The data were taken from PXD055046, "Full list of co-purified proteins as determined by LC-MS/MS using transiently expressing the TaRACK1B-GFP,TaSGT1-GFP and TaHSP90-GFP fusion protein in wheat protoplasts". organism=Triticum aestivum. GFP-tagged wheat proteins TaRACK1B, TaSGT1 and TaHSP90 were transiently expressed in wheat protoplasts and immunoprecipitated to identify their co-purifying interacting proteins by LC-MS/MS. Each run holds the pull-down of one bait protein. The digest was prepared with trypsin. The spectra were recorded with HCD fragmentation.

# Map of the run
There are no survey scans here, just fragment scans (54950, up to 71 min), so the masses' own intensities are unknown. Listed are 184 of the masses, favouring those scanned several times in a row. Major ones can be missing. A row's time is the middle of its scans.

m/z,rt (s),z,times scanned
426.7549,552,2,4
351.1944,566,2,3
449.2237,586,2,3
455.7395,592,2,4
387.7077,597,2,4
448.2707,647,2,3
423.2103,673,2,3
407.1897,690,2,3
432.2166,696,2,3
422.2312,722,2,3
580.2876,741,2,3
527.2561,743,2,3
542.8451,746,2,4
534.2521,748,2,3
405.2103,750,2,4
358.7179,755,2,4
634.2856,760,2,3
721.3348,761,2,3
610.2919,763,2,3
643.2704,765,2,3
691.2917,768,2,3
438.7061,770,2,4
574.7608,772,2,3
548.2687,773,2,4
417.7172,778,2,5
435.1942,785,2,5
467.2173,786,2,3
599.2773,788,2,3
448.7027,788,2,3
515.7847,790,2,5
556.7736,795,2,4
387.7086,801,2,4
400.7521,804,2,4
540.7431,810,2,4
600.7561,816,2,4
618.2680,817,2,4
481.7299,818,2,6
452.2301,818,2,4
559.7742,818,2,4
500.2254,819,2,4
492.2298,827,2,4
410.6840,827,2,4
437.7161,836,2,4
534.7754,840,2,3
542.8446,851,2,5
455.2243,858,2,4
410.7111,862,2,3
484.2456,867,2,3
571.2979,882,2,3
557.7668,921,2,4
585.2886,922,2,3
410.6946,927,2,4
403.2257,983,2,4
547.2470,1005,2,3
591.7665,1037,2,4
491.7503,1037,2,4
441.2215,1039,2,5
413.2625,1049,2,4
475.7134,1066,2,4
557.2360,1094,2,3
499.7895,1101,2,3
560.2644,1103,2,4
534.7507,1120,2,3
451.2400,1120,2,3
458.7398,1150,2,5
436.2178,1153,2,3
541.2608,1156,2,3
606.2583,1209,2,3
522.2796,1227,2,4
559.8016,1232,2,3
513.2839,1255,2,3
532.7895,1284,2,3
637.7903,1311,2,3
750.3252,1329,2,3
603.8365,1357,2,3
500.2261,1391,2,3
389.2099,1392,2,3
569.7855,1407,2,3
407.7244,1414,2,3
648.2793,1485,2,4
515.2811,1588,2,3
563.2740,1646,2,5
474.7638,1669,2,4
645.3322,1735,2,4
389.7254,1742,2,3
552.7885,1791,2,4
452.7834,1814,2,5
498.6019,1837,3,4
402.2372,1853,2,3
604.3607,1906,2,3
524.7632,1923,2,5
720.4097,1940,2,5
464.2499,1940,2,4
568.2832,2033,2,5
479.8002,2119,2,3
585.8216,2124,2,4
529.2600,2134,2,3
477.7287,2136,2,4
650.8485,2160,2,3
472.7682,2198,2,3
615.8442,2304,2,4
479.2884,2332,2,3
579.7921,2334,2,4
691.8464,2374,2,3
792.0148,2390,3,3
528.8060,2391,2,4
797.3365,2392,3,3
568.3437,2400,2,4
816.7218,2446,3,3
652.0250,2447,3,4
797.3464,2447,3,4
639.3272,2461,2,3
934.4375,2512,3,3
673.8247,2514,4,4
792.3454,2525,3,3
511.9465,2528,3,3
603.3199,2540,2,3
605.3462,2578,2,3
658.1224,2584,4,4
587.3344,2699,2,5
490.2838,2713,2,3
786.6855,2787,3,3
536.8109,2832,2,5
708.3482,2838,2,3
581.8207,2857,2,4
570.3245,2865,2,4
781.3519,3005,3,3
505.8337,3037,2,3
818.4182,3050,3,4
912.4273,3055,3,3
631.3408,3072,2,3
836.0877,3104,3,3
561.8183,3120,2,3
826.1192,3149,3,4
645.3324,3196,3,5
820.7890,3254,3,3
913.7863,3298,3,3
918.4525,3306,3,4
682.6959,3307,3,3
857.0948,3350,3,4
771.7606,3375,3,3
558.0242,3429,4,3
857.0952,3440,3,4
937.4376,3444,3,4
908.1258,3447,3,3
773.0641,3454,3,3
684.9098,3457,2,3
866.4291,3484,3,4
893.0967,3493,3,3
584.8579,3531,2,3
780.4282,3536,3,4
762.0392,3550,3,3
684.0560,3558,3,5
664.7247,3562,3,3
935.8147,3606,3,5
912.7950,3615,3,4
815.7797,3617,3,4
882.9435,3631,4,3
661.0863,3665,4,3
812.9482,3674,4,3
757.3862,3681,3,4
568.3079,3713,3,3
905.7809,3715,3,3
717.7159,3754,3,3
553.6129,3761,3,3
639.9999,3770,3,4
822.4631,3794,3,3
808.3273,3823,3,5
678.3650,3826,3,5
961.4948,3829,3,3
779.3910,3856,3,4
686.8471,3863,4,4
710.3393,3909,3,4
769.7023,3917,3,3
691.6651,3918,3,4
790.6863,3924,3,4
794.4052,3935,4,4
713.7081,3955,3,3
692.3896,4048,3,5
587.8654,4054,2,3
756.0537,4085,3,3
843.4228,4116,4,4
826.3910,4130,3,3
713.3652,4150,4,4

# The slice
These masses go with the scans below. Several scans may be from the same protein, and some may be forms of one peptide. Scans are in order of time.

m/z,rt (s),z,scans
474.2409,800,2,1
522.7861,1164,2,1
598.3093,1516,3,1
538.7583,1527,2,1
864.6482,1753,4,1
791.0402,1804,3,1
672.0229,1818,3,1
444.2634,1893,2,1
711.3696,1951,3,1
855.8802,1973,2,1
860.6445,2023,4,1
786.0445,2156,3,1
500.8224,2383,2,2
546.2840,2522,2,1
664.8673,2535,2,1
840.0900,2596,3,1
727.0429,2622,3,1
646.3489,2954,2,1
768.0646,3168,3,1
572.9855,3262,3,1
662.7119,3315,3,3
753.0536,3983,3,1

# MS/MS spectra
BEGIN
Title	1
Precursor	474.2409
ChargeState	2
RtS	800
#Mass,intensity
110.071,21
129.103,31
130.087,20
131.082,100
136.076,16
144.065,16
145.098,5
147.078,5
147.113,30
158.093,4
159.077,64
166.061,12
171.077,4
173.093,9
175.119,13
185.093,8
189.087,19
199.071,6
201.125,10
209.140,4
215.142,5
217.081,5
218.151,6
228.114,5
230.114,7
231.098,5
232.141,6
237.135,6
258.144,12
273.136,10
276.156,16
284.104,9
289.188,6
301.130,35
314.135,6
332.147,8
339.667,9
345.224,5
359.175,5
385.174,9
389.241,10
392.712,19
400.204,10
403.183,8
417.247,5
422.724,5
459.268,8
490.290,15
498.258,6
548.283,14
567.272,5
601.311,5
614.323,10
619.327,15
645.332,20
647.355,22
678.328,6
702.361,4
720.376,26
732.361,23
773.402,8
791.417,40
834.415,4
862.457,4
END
Match: YHVMQAAK [secure]
Matched peaks: 110.071 = H immonium; 129.103 = y1-H2O+; 130.087 = y1-NH3+; 136.076 = Y immonium; 147.113 = y1+; 201.125 = y2-NH3+; 218.151 = y2+; 273.136 = a2+; 289.188 = y3+; 301.130 = b2+; 359.175 = internal VMQ; 392.712 = y7++; 400.204 = b3+; 417.247 = y4+; 548.283 = y5+; 647.355 = y6+

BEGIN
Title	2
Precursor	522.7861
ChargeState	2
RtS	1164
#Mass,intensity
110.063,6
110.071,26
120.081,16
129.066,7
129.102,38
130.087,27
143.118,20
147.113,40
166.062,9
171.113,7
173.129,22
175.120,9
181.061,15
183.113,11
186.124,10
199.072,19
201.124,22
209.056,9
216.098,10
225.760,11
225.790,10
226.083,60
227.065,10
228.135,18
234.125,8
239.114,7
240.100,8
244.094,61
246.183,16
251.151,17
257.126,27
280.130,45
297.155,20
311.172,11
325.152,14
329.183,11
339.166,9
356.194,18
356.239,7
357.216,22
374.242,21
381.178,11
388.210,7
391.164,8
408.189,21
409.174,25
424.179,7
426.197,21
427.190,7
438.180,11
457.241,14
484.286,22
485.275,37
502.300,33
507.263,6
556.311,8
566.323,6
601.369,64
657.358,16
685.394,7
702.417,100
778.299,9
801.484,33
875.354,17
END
Match: ENVTVQQVK [secure]
Matched peaks: 129.102 = y1-H2O+; 130.087 = y1-NH3+; 147.113 = y1+; 173.129 = internal VT-CO; 183.113 = internal VT-H2O; 201.124 = internal VT; 216.098 = a2+; 226.083 = b2-H2O+; 227.065 = b2-NH3+; 228.135 = internal VQ; 244.094 = b2+; 246.183 = y2+; 257.126 = internal QQ; 311.172 = internal TVQ-H2O; 325.152 = b3-H2O+; 329.183 = internal TVQ; 356.194 = internal VQQ; 357.216 = y3-NH3+; 374.242 = y3+; 426.197 = b4-H2O+; 457.241 = internal TVQQ; 484.286 = y4-H2O+; 485.275 = y4-NH3+; 502.300 = y4+; 601.369 = y5+; 685.394 = y6-NH3+; 702.417 = y6+; 801.484 = y7+

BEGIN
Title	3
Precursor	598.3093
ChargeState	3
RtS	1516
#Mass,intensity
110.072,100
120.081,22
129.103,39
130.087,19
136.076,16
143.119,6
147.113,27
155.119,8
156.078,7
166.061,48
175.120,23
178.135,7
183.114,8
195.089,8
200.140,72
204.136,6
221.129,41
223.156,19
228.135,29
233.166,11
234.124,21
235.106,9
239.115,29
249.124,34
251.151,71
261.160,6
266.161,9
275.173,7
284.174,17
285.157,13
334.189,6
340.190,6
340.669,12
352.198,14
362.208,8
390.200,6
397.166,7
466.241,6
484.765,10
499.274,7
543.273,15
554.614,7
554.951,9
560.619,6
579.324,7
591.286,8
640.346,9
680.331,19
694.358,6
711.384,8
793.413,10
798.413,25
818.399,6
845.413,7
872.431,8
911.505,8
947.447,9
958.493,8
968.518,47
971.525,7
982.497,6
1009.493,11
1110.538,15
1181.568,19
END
Match: IHTFIATSEIHMQHK [secure]
Matched peaks: 110.072 = H immonium; 120.081 = F immonium; 129.103 = y1-H2O+; 130.087 = y1-NH3+; 147.113 = y1+; 223.156 = a2+; 251.151 = b2+; 266.161 = y2-H2O+; 284.174 = y2+; 334.189 = b3-H2O+; 340.669 = y5++; 352.198 = b3+; 362.208 = internal TFI; 397.166 = internal HMQ; 543.273 = y4+; 560.619 = y14+++; 591.286 = y10++; 680.331 = y5+; 793.413 = y6+; 982.497 = b9-H2O+; 1009.493 = y8+; 1110.538 = y9+; 1181.568 = y10+

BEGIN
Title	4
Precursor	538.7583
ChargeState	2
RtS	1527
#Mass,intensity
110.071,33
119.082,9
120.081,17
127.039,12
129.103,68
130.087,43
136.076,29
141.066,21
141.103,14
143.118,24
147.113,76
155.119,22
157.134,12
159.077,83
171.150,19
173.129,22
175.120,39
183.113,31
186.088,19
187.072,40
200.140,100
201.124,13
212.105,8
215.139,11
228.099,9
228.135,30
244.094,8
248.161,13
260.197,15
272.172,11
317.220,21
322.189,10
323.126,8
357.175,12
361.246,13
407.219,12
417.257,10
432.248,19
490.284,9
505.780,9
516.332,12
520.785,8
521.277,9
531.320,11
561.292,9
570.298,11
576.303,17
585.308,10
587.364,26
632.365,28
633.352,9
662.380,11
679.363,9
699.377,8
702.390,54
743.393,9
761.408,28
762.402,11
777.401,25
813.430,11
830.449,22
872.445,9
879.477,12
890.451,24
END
Match: DAEETVDGIK [secure]
Matched peaks: 129.103 = y1-H2O+; 130.087 = y1-NH3+; 147.113 = y1+; 159.077 = a2+; 187.072 = b2+; 260.197 = y2+; 317.220 = y3+; 432.248 = y4+; 531.320 = y5+; 632.365 = y6+; 743.393 = y7-H2O+; 761.408 = y7+; 872.445 = y8-H2O+; 890.451 = y8+

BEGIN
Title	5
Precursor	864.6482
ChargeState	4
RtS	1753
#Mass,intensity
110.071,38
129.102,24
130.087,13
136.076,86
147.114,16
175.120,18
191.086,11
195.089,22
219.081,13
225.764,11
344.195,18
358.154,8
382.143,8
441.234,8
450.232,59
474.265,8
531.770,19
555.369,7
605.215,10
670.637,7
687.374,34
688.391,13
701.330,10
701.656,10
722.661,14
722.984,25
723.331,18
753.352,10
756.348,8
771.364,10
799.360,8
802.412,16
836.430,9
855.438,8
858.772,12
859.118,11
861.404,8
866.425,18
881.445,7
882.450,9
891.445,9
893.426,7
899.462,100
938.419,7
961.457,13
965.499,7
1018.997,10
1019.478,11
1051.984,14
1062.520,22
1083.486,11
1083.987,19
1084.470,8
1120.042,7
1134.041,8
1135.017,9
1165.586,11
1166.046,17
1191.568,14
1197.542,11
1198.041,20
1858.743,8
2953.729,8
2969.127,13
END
Match: M[Oxidation]AYGHNEQDM[Oxidation]VLLHHEVEVEYPDGRPTEK [probable]
Matched peaks: 110.071 = H immonium; 129.102 = y1-H2O+; 130.087 = y1-NH3+; 136.076 = Y immonium; 147.114 = y1+; 191.086 = a2+; 195.089 = internal GH; 219.081 = b2+; 344.195 = y6++; 358.154 = internal YGH; 382.143 = b3+; 441.234 = y8-H2O++; 450.232 = y8++; 474.265 = y4+; 531.770 = y9++; 605.215 = b10++; 687.374 = y6+; 701.330 = y12-H2O++; 722.661 = b18+++; 802.412 = y7+; 881.445 = y8-H2O+; 899.462 = y8+; 961.457 = y16++; 1062.520 = y9+; 1083.486 = b18++; 1083.987 = b18++ 13C; 1191.568 = y10+; 1197.542 = b20++; 1198.041 = b20++ 13C

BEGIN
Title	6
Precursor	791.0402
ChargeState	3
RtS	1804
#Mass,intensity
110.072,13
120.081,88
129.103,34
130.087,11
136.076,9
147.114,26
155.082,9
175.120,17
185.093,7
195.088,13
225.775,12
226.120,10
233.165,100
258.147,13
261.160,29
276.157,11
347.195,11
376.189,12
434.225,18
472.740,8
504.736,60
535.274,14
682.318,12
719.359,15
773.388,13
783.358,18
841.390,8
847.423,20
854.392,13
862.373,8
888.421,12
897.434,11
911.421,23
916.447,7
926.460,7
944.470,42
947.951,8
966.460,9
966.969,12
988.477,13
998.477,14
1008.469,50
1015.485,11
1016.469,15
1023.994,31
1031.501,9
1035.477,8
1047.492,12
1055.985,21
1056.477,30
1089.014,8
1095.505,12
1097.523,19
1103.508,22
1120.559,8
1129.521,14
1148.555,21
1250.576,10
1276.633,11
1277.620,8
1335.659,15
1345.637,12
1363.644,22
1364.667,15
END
Match: IFDTTLRDGEQSPGATM[Oxidation]TSAEK [secure]
Matched peaks: 120.081 = F immonium; 129.103 = y1-H2O+; 130.087 = y1-NH3+; 147.114 = y1+; 155.082 = internal PG; 185.093 = internal SP; 226.120 = internal PGA; 233.165 = a2+; 258.147 = y2-H2O+; 261.160 = b2+; 276.157 = y2+; 347.195 = y3+; 376.189 = b3+; 434.225 = y4+; 472.740 = b8-H2O++; 504.736 = y10++; 535.274 = y5+; 682.318 = y6+; 719.359 = y7-CH4SO+; 783.358 = y7+; 847.423 = y9-CH4SO+; 854.392 = y8+; 888.421 = y17-H2O++; 897.434 = y17++; 911.421 = y9+; 944.470 = y10-CH4SO+; 947.951 = y18++; 998.477 = y19++; 1008.469 = y10+; 1023.994 = y20-CH4SO++; 1031.501 = y11-CH4SO+; 1055.985 = y20++; 1095.505 = y11+; 1097.523 = y21-CH4SO++; 1129.521 = y21++; 1148.555 = b10+; 1276.633 = b11+; 1335.659 = a12+; 1345.637 = b12-H2O+; 1363.644 = b12+

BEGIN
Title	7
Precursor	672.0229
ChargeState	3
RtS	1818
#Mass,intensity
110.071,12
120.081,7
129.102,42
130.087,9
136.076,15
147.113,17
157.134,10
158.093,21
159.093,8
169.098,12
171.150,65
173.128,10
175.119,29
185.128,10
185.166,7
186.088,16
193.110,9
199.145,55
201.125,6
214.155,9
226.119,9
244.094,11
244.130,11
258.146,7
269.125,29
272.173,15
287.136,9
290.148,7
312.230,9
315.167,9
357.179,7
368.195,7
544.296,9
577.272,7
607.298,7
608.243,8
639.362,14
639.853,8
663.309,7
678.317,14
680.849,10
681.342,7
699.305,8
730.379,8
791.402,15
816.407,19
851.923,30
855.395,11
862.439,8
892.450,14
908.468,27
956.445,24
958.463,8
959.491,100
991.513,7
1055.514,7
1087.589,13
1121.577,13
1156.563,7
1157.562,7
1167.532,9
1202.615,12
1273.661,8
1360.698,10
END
Match: VVIAGDVSADKPALTSNSNR [secure]
Matched peaks: 157.134 = internal IA-CO; 158.093 = y1-NH3+; 169.098 = internal PA; 171.150 = a2+; 175.119 = y1+; 185.128 = internal IA; 199.145 = b2+; 244.094 = internal AGD; 244.130 = internal DK; 258.146 = internal VSA; 312.230 = b3+; 315.167 = internal ADK; 357.179 = internal IAGD; 544.296 = y10++; 577.272 = y5+; 678.317 = y6+; 680.849 = y13++; 730.379 = y14++; 791.402 = y7+; 816.407 = y16++; 851.923 = y17++; 862.439 = y8+; 908.468 = y18++; 959.491 = y9+; 1087.589 = y10+; 1202.615 = y11+; 1273.661 = y12+; 1360.698 = y13+

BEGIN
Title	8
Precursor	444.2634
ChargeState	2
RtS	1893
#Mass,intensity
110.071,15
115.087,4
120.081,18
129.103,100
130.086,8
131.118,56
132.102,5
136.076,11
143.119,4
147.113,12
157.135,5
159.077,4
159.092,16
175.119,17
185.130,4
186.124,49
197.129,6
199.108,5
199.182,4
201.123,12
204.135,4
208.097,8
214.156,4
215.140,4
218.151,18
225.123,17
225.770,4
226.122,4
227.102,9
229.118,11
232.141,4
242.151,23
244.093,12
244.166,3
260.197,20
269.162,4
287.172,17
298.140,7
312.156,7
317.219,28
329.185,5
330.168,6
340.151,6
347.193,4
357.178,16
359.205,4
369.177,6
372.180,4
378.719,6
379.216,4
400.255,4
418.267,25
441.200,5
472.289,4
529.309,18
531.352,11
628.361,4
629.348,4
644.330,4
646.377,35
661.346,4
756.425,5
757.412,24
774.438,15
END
Match: unidentified

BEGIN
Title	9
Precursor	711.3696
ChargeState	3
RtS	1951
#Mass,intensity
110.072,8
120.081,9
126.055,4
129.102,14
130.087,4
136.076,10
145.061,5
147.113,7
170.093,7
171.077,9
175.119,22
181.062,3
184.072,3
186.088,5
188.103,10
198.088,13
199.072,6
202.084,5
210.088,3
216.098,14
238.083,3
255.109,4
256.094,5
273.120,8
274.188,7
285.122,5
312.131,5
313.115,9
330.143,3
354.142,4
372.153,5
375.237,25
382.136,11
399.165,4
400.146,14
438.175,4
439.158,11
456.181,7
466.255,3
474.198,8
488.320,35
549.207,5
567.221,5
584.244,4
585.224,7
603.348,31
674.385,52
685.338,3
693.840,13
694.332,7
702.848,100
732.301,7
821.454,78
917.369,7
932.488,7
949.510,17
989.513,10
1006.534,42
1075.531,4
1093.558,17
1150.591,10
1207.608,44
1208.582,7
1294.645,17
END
Match: no reliable match
Some peaks fit a peptide that may have been co-isolated: QSGGSGQFADITVR/2 at m/z 711.85, with 175.119 = y1+; 216.098 = b2+; 273.120 = b3+; 274.188 = y2+; 330.143 = b4+; 375.237 = y3+; 488.320 = y4+; 603.348 = y5+; 674.385 = y6+; 821.454 = y7+; 949.510 = y8+; 1006.534 = y9+; 1093.558 = y10+; 1150.591 = y11+; 1207.608 = y12+; 1294.645 = y13+

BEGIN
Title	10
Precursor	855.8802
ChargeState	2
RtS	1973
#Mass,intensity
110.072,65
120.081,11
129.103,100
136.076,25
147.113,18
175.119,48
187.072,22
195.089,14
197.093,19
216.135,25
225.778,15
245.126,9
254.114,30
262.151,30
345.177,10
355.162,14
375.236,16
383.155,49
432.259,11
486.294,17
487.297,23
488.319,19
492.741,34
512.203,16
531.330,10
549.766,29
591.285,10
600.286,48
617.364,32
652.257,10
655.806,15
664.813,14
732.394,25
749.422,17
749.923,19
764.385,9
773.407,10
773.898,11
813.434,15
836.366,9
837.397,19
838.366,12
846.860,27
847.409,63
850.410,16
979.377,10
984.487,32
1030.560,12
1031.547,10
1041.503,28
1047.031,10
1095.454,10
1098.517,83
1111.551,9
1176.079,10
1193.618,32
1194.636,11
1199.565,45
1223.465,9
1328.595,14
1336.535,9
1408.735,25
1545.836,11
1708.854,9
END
Match: VN[Ammonia-loss]GEETGGHDDELISR [favoured]
Matched peaks: 110.072 = H immonium; 175.119 = y1+; 187.072 = internal GE; 195.089 = internal GH; 197.093 = b2+; 245.126 = y2-NH3+; 254.114 = b3+; 262.151 = y2+; 355.162 = a4+; 375.236 = y3+; 383.155 = b4+; 488.319 = y4+; 492.741 = y8++; 512.203 = b5+; 549.766 = y10++; 591.285 = y11-H2O++; 600.286 = y11++; 617.364 = y5+; 652.257 = b7-H2O+; 655.806 = y12-H2O++; 664.813 = y12++; 732.394 = y6+; 847.409 = y7+; 979.377 = b10+; 984.487 = y8+; 1041.503 = y9+; 1098.517 = y10+; 1199.565 = y11+; 1223.465 = b12+; 1328.595 = y12+; 1336.535 = b13+

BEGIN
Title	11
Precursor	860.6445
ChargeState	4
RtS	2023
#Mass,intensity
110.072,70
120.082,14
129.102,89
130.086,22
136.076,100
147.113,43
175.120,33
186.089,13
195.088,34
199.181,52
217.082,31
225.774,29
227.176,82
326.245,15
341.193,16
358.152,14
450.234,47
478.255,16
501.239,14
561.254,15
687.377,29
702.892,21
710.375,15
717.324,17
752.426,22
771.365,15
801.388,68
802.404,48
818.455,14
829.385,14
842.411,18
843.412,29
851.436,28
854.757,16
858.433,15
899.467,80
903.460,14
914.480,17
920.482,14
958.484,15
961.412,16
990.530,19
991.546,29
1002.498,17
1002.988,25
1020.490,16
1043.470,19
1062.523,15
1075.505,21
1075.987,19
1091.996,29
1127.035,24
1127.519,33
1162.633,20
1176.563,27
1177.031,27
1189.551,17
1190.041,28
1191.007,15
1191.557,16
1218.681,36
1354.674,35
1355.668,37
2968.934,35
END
Relative to scan 5, this peptide measures about 16.01 Da lighter. Shared peaks include that scan's y1+, y6+, y7+, y8+, y8++, y9+ and y10+. Shifted by that mass, divided by the ion's charge: that scan's b18+++ to 717.324, b20++ to 1189.551.
Match: MAYGHNEQDM[Oxidation]VLLHHEVEVEYPDGRPTEK [uncertain] or M[Oxidation]AYGHNEQDMVLLHHEVEVEYPDGRPTEK [outside chance]
The site of the modification is ambiguous.
Matched peaks, taking the likeliest candidate: 110.072 = H immonium; 129.102 = y1-H2O+; 130.086 = y1-NH3+; 136.076 = Y immonium; 147.113 = y1+; 326.245 = internal VLL; 358.152 = internal YGH; 450.234 = y8++; 687.377 = y6+; 717.324 = b18+++; 802.404 = y7+; 899.467 = y8+; 961.412 = b16++; 1062.523 = y9+; 1189.551 = b20++; 1191.557 = y10+

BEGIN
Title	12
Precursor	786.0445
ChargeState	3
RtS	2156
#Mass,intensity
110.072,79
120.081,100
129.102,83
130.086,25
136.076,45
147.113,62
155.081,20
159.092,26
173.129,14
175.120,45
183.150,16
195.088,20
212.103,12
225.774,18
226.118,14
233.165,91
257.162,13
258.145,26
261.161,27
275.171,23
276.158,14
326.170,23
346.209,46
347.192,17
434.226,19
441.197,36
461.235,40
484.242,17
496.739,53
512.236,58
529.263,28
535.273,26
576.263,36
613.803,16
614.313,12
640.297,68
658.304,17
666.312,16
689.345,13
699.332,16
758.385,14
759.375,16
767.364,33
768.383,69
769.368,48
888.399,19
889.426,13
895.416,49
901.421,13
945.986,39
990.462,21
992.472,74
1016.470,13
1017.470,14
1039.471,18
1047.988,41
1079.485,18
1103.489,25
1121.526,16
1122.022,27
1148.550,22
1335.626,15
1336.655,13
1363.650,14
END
Match: IFDTTLRDGEQSPGATMTSAEK selected as M+1 [secure]
Matched peaks: 120.081 = F immonium; 129.102 = y1-H2O+; 130.086 = y1-NH3+; 147.113 = y1+; 155.081 = internal PG; 226.118 = internal PGA; 233.165 = a2+; 258.145 = y2-H2O+; 261.161 = b2+; 276.158 = y2+; 347.192 = y3+; 434.226 = y4+; 496.739 = y10++; 535.273 = y5+; 666.312 = y6+; 759.375 = b14++; 767.364 = y7+; 889.426 = y17++; 895.416 = y9+; 990.462 = y19++; 992.472 = y10+; 1039.471 = y20-NH3++; 1047.988 = y20++; 1121.526 = y21++; 1122.022 = y21++ 13C; 1148.550 = b10+; 1363.650 = b12+

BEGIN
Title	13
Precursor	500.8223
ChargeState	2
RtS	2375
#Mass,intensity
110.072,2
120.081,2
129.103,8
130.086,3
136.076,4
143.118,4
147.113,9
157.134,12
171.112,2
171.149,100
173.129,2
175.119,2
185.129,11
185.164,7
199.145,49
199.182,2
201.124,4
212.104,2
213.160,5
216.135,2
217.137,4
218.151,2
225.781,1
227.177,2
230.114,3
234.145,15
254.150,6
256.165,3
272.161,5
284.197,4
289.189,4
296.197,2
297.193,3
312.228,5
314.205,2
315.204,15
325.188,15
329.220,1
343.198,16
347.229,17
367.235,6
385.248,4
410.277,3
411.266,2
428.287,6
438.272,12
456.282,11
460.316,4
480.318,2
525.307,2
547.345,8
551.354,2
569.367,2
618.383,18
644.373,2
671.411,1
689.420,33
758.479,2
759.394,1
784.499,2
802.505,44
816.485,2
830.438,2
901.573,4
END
Match: VVLAASIISK [secure]
Matched peaks: 129.103 = y1-H2O+; 130.086 = y1-NH3+; 147.113 = y1+; 157.134 = internal LA-CO; 171.149 = a2+; 173.129 = internal SI-CO; 185.129 = internal LA; 185.164 = internal VL-CO; 199.145 = b2+; 199.182 = internal II-CO; 201.124 = internal SI; 212.104 = internal AAS-H2O; 213.160 = internal VL; 216.135 = y2-H2O+; 227.177 = internal II; 230.114 = internal AAS; 234.145 = y2+; 254.150 = internal ASI-H2O; 256.165 = internal LAA; 272.161 = internal ASI; 284.197 = internal VLA; 296.197 = internal SII-H2O; 312.228 = b3+; 314.205 = internal SII; 329.220 = y3-H2O+; 343.198 = internal LAAS; 347.229 = y3+; 385.248 = internal ASII; 460.316 = y4+; 547.345 = y5+; 618.383 = y6+; 671.411 = y7-H2O+; 689.420 = y7+; 784.499 = y8-H2O+; 802.505 = y8+; 901.573 = y9+

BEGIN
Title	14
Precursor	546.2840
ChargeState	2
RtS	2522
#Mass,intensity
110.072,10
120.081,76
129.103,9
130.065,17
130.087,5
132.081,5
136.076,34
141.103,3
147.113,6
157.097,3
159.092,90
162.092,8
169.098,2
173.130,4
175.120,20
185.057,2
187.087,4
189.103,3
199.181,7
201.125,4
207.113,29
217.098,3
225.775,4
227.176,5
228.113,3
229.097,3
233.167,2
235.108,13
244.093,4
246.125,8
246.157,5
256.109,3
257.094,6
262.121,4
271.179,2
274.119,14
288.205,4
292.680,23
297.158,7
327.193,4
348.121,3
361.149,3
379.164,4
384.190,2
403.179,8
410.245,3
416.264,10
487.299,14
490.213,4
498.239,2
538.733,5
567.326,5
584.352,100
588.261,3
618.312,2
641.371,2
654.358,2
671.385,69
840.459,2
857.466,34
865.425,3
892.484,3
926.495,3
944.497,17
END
Match: FSWSPAGAIR [secure]
Matched peaks: 120.081 = F immonium; 141.103 = internal PA-CO; 159.092 = W immonium; 169.098 = internal PA; 175.120 = y1+; 207.113 = a2+; 217.098 = b2-H2O+; 235.108 = b2+; 246.125 = internal SW-CO; 256.109 = internal SW-H2O; 271.179 = y2-NH3+; 274.119 = internal SW; 288.205 = y2+; 292.680 = y6++; 297.158 = internal PAGA; 327.193 = y7-H2O++; 361.149 = internal SWS; 403.179 = b3-H2O+; 416.264 = y4+; 487.299 = y5+; 490.213 = b4-H2O+; 567.326 = y6-NH3+; 584.352 = y6+; 654.358 = y7-NH3+; 671.385 = y7+; 857.466 = y8+; 926.495 = y9-H2O+; 944.497 = y9+

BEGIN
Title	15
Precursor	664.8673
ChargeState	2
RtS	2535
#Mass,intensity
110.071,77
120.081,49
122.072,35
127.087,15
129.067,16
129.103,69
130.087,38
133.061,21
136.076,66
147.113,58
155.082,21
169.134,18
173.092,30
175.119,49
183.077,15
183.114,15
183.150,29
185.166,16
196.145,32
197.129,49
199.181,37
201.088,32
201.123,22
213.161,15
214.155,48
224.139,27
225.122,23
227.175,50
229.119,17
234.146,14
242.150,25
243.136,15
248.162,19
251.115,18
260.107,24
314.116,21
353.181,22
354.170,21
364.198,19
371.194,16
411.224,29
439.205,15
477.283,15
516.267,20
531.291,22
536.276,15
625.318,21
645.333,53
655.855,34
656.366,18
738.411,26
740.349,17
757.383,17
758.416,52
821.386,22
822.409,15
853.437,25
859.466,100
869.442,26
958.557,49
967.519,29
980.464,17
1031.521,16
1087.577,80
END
Match: QLEVTINGIGER [probable]
Matched peaks: 175.119 = y1+; 214.155 = a2+; 224.139 = b2-H2O+; 225.122 = b2-NH3+; 242.150 = b2+; 353.181 = b3-H2O+; 354.170 = b3-NH3+; 371.194 = b3+; 531.291 = y5+; 645.333 = y6+; 655.855 = parent-H2O++; 758.416 = y7+; 859.466 = y8+; 1087.577 = y10+

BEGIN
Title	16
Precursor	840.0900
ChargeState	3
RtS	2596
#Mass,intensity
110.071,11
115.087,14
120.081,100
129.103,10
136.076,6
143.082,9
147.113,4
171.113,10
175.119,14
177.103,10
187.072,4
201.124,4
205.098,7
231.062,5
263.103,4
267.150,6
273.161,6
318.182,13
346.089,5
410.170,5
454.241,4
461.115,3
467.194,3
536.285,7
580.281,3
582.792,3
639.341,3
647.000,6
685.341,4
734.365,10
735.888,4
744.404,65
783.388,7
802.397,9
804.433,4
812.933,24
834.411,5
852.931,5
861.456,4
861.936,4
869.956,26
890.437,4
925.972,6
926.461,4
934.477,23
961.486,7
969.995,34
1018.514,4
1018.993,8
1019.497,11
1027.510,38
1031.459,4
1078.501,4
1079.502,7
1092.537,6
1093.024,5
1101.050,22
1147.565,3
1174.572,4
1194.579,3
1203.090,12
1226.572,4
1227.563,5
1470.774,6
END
Match: IGFFDAENHPLLQETNRPTYR [secure]
Matched peaks: 110.071 = H immonium; 120.081 = F immonium; 136.076 = Y immonium; 171.113 = b2+; 175.119 = y1+; 177.103 = internal GF-CO; 187.072 = internal DA; 205.098 = internal GF; 263.103 = internal FD; 318.182 = b3+; 410.170 = internal FFD; 454.241 = y7++; 467.194 = internal GFFD; 536.285 = y4+; 580.281 = b5+; 582.792 = y9++; 639.341 = y10++; 734.365 = y18+++; 735.888 = y12-NH3++; 744.404 = y12++; 783.388 = y19+++; 802.397 = y20+++; 812.933 = y13++; 834.411 = parent-NH3+++; 869.956 = y14++; 934.477 = y15++; 961.486 = y16-NH3++; 969.995 = y16++; 1018.514 = y8-H2O+; 1018.993 = y17-NH3++; 1019.497 = y8-NH3+; 1027.510 = y17++; 1031.459 = b9+; 1092.537 = y18-NH3++; 1101.050 = y18++; 1174.572 = y19++; 1194.579 = y20-NH3++; 1203.090 = y20++; 1470.774 = y12-NH3+

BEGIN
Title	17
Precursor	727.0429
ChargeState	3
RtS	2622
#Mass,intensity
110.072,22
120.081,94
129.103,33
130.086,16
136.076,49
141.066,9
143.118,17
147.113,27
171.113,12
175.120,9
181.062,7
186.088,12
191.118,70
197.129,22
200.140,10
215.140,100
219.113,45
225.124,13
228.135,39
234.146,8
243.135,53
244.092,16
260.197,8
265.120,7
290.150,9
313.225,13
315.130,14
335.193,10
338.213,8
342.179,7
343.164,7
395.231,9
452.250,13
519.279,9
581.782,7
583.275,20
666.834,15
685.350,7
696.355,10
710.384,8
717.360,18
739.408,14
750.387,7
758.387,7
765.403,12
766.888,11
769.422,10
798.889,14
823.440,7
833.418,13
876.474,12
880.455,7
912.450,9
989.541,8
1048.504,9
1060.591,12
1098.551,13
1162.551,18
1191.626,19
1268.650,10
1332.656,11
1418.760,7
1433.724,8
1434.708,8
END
Match: ELLGGLYTGINSQHITM[Oxidation]TSK [secure]
Matched peaks: 110.072 = H immonium; 129.103 = y1-H2O+; 130.086 = y1-NH3+; 136.076 = Y immonium; 143.118 = internal LG-CO; 147.113 = y1+; 171.113 = internal LG; 200.140 = internal IN-CO; 215.140 = a2+; 225.124 = b2-H2O+; 228.135 = internal IN; 234.146 = y2+; 243.135 = b2+; 265.120 = internal YT; 335.193 = y3+; 338.213 = b3-H2O+; 395.231 = b4-H2O+; 452.250 = b5-H2O+; 519.279 = y5-CH4SO+; 581.782 = y10++; 583.275 = y5+; 666.834 = y12++; 696.355 = y6+; 717.360 = y13++; 766.888 = y14-CH4SO++; 769.422 = y7-CH4SO+; 798.889 = y14++; 833.418 = y7+; 880.455 = y17-CH4SO++; 912.450 = y17++; 1048.504 = y9+; 1098.551 = y10-CH4SO+; 1162.551 = y10+; 1332.656 = y12+; 1433.724 = y13+

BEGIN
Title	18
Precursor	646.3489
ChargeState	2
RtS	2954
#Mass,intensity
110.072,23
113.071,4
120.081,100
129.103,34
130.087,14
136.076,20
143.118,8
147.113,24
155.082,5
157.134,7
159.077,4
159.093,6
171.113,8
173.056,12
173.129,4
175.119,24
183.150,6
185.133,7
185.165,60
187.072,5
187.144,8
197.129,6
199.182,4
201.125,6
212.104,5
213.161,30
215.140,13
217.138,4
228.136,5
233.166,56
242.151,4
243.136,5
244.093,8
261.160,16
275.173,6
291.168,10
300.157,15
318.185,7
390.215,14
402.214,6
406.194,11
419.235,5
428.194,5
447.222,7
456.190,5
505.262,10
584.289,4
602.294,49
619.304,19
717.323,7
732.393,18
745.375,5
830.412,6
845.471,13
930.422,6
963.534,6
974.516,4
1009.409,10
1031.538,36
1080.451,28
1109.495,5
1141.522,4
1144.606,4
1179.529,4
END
Match: FLGEIINVDGSK [secure]
Matched peaks: 120.081 = F immonium; 129.103 = y1-H2O+; 130.087 = y1-NH3+; 143.118 = internal LG-CO; 147.113 = y1+; 159.077 = internal GE-CO; 171.113 = internal LG; 173.056 = internal DG; 187.072 = internal GE; 215.140 = internal EI-CO; 228.136 = internal IN; 233.166 = a2+; 243.136 = internal EI; 261.160 = b2+; 291.168 = y3+; 300.157 = internal LGE; 318.185 = b3+; 406.194 = y4+; 447.222 = b4+; 505.262 = y5+; 619.304 = y6+; 732.393 = y7+; 845.471 = y8+; 974.516 = y9+; 1031.538 = y10+; 1144.606 = y11+

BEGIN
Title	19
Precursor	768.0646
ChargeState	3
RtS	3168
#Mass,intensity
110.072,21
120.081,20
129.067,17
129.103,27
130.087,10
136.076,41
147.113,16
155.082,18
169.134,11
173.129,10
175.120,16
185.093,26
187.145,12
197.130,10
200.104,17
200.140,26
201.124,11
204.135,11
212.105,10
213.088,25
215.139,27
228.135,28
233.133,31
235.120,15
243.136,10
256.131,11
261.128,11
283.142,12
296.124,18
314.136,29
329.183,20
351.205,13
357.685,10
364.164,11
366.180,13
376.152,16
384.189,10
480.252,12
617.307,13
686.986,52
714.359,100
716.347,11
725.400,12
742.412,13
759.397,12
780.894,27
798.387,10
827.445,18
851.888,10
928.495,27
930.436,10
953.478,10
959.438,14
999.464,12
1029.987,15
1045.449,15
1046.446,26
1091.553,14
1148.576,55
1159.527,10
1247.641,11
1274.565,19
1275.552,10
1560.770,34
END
Match: AGATTLNIPDTVGYTLPHEFGK [secure]
Matched peaks: 110.072 = H immonium; 120.081 = F immonium; 129.067 = b2+; 129.103 = y1-H2O+; 130.087 = y1-NH3+; 136.076 = Y immonium; 147.113 = y1+; 173.129 = internal TV-CO; 185.093 = internal PD-CO; 187.145 = internal TL-CO; 197.130 = internal TL-H2O; 200.104 = b3+; 200.140 = internal LN-CO; 201.124 = internal TV; 204.135 = y2+; 213.088 = internal PD; 215.139 = internal TL; 228.135 = internal LN; 235.120 = internal PH; 283.142 = b4-H2O+; 296.124 = internal PDT-H2O; 314.136 = internal PDT; 329.183 = internal TLN; 351.205 = y3+; 357.685 = y6++; 364.164 = internal PHE; 384.189 = b5-H2O+; 480.252 = y4+; 617.307 = y5+; 714.359 = y6+; 742.412 = b8+; 780.894 = y14++; 827.445 = y7+; 928.495 = y8+; 1091.553 = y9+; 1148.576 = y10+; 1247.641 = y11+; 1560.770 = y14+

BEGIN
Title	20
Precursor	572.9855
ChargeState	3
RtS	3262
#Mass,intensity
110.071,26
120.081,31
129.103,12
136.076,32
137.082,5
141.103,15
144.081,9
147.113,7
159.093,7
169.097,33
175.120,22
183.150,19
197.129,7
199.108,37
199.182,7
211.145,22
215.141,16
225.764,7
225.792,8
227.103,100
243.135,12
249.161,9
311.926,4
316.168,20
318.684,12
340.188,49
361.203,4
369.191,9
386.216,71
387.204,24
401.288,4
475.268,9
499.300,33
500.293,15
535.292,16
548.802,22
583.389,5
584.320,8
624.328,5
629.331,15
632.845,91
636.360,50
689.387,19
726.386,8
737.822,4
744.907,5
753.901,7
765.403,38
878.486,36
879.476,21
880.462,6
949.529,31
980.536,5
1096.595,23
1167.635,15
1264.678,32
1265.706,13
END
Match: LPELPAFALEHLPNR [secure]
Matched peaks: 110.071 = H immonium; 120.081 = F immonium; 141.103 = internal PA-CO; 169.097 = internal PA; 175.120 = y1+; 183.150 = a2+; 199.108 = internal PE-CO; 211.145 = b2+; 215.141 = internal EL-CO; 227.103 = internal PE; 243.135 = internal EL; 316.168 = internal PAF; 318.684 = y5++; 340.188 = b3+; 369.191 = y3-NH3+; 386.216 = y3+; 387.204 = internal PAFA; 475.268 = y8++; 499.300 = y4+; 500.293 = internal PAFAL; 535.292 = y14+++; 548.802 = y9++; 584.320 = y10++; 624.328 = y11-NH3++; 629.331 = internal PAFALE; 632.845 = y11++; 636.360 = y5+; 689.387 = y12++; 744.907 = y13-H2O++; 753.901 = y13++; 765.403 = y6+; 878.486 = y7+; 949.529 = y8+; 1096.595 = y9+; 1167.635 = y10+; 1264.678 = y11+

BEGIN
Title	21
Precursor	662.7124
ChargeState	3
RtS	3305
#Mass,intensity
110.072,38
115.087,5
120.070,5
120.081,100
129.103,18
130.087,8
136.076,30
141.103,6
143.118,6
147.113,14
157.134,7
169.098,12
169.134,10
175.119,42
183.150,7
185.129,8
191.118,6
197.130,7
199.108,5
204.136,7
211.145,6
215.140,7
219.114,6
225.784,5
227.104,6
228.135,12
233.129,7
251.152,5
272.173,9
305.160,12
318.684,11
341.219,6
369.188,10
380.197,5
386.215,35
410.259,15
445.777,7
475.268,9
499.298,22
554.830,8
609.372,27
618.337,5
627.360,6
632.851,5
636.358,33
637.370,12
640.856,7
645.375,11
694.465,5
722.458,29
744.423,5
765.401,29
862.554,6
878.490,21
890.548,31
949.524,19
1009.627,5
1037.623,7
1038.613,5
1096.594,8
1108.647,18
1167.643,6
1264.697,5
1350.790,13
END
Relative to scan 20, the neutral mass is about 269.18 Da heavier. The peaks in common include scan 20's y6+, y7+, y8+, y8++, y9+, y10+, y11+ and y11++. Moved by the same mass: that scan's b3+ to 609.372 (b5+ here).
Match: LRLPELPAFALEHLPNR [secure]
Matched peaks: 110.072 = H immonium; 120.081 = F immonium; 141.103 = internal PA-CO; 157.134 = internal AL-CO; 169.098 = internal PA; 175.119 = y1+; 183.150 = internal LP-CO; 185.129 = internal AL; 191.118 = internal AF-CO; 199.108 = internal PE-CO; 211.145 = internal LP; 219.114 = internal AF; 227.104 = internal PE; 251.152 = internal HL; 318.684 = y5++; 369.188 = y3-NH3+; 380.197 = internal LEH; 386.215 = y3+; 410.259 = b7++; 445.777 = b8++; 475.268 = y8++; 499.298 = y4+; 554.830 = b10++; 609.372 = b5+; 632.851 = y11++; 636.358 = y5+; 694.465 = a6+; 722.458 = b6+; 744.423 = b13++; 765.401 = y6+; 862.554 = a8+; 878.490 = y7+; 890.548 = b8+; 949.524 = y8+; 1009.627 = a9+; 1037.623 = b9+; 1096.594 = y9+; 1108.647 = b10+; 1167.643 = y10+; 1264.697 = y11+; 1350.790 = b12+

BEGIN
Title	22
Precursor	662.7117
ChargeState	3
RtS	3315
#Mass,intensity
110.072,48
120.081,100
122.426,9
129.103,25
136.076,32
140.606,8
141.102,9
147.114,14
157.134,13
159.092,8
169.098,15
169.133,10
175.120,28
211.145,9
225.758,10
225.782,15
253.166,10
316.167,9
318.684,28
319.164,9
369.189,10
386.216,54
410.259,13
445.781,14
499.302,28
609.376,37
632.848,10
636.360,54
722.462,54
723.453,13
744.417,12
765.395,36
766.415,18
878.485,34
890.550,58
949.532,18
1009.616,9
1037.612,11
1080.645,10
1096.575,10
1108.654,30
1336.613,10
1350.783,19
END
Same precursor as scan 21 and at about the same time. Recurring here: scan 21's y4+, y5+, y5++, y6+, y7+, y8+, y9+ and y11++.
Match: LRLPELPAFALEHLPNR [secure]
Matched peaks: 110.072 = H immonium; 120.081 = F immonium; 141.102 = internal PA-CO; 169.098 = internal PA; 175.120 = y1+; 211.145 = internal LP; 253.166 = b2-NH3+; 316.167 = internal PAF; 318.684 = y5++; 369.189 = y3-NH3+; 386.216 = y3+; 410.259 = b7++; 445.781 = b8++; 499.302 = y4+; 609.376 = b5+; 632.848 = y11++; 636.360 = y5+; 722.462 = b6+; 744.417 = b13++; 765.395 = y6+; 878.485 = y7+; 890.550 = b8+; 949.532 = y8+; 1009.616 = a9+; 1037.612 = b9+; 1096.575 = y9+; 1108.654 = b10+; 1350.783 = b12+

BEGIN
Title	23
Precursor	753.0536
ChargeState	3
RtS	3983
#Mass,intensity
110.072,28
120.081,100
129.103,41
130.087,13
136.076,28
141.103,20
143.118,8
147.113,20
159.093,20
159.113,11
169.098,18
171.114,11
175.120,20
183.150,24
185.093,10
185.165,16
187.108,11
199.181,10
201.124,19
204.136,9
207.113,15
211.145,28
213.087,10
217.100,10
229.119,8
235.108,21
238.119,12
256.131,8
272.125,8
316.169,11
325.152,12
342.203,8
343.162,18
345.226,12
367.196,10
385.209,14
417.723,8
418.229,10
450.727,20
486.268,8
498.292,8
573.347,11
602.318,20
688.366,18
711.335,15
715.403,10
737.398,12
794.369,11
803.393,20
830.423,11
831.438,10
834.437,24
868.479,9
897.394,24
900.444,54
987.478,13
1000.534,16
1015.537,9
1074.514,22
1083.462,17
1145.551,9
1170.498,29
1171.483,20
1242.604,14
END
Match: LGVDIIEAGFPASSPDDLDAVR [probable]
Matched peaks: 120.081 = F immonium; 143.118 = a2+; 171.114 = b2+; 175.120 = y1+; 238.119 = internal PAS-H2O; 256.131 = internal PAS; 272.125 = internal GVD; 316.169 = internal FPA; 342.203 = internal DII; 343.162 = internal PASS; 345.226 = y3+; 367.196 = b4-H2O+; 385.209 = b4+; 450.727 = y8++; 498.292 = b5+; 688.366 = y6+; 803.393 = y7+; 868.479 = b9+; 900.444 = y8+; 987.478 = y9+; 1074.514 = y10+; 1145.551 = y11+; 1242.604 = y12+
Apparently also in the isolation window: FSVSGEGEGDATYGK/2 at m/z 752.34, with 147.113 = y1+; 204.136 = y2+; 235.108 = b2+; 711.335 = y7+; 897.394 = y9+; 1083.462 = y11+; 1170.498 = y12+

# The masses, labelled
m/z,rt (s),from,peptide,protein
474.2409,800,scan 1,YHVMQAAK,-
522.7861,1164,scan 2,ENVTVQQVK,Coatomer subunit delta (A0A3B5Y1I8)
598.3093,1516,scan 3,IHTFIATSEIHMQHK,2-isopropylmalate synthase (A0A3B6LJ99)
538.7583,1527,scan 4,DAEETVDGIK,"Saccharopine dehydrogenase (NAD(+), L-glutamate-forming) (A0A9R1IC04)"
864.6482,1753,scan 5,M[Oxidation]AYGHNEQDM[Oxidation]VLLHHEVEVEYPDGRPTEK,"Saccharopine dehydrogenase (NAD(+), L-glutamate-forming) (A0A9R1IC04)"
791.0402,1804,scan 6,IFDTTLRDGEQSPGATM[Oxidation]TSAEK,2-isopropylmalate synthase (A0A3B6LJ99)
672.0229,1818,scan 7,VVIAGDVSADKPALTSNSNR,2-isopropylmalate synthase (A0A3B6LJ99)
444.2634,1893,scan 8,not assigned,-
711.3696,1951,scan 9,not assigned,-
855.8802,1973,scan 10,VN[Ammonia-loss]GEETGGHDDELISR (uncertain),"Saccharopine dehydrogenase (NAD(+), L-glutamate-forming) (A0A9R1IC04), if the peptide is right"
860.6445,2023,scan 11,MAYGHNEQDM[Oxidation]VLLHHEVEVEYPDGRPTEK (site uncertain),"Saccharopine dehydrogenase (NAD(+), L-glutamate-forming) (A0A9R1IC04)"
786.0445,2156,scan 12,IFDTTLRDGEQSPGATMTSAEK selected as M+1,2-isopropylmalate synthase (A0A3B6LJ99)
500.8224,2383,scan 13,VVLAASIISK,Coatomer subunit delta (A0A3B5Y1I8)
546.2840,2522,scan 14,FSWSPAGAIR,"Saccharopine dehydrogenase (NAD(+), L-glutamate-forming) (A0A9R1IC04)"
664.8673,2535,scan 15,QLEVTINGIGER,2-isopropylmalate synthase (A0A3B6LJ99)
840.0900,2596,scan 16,IGFFDAENHPLLQETNRPTYR,"Saccharopine dehydrogenase (NAD(+), L-glutamate-forming) (A0A9R1IC04)"
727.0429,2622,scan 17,ELLGGLYTGINSQHITM[Oxidation]TSK,2-isopropylmalate synthase (A0A3B6LJ99)
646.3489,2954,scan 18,FLGEIINVDGSK,"a variant or close relative of Saccharopine dehydrogenase (NAD(+), L-glutamate-forming) (A0A9R1IC04)"
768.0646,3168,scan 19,AGATTLNIPDTVGYTLPHEFGK,2-isopropylmalate synthase (A0A3B6LJ99)
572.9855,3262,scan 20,LPELPAFALEHLPNR,"Saccharopine dehydrogenase (NAD(+), L-glutamate-forming) (A0A9R1IC04)"
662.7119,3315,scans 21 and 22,LRLPELPAFALEHLPNR,"Saccharopine dehydrogenase (NAD(+), L-glutamate-forming) (A0A9R1IC04)"
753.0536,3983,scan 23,LGVDIIEAGFPASSPDDLDAVR,2-isopropylmalate synthase (A0A3B6LJ99)

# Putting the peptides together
- Scans 2 and 13: 2 peptides of Coatomer subunit delta (A0A3B5Y1I8). These scans cover residues 2-11 and 122-130 of its 522 residues.
- Scans 3, 6, 7, 12, 15, 17, 19 and 23: 7 peptides of 2-isopropylmalate synthase (LOC123111229, A0A3B6LJ99). These scans cover residues 86-107, 117-138, 184-198, 250-271, 313-324, 342-361 and 559-578 of its 627 residues.
- Scans 4, 5, 11, 14, 16, 18, 20, 21 and 22: 7 peptides of Saccharopine dehydrogenase (NAD(+), L-glutamate-forming) (CFC21_084845, A0A9R1IC04) or of its close relatives. Scan 10 may belong here too.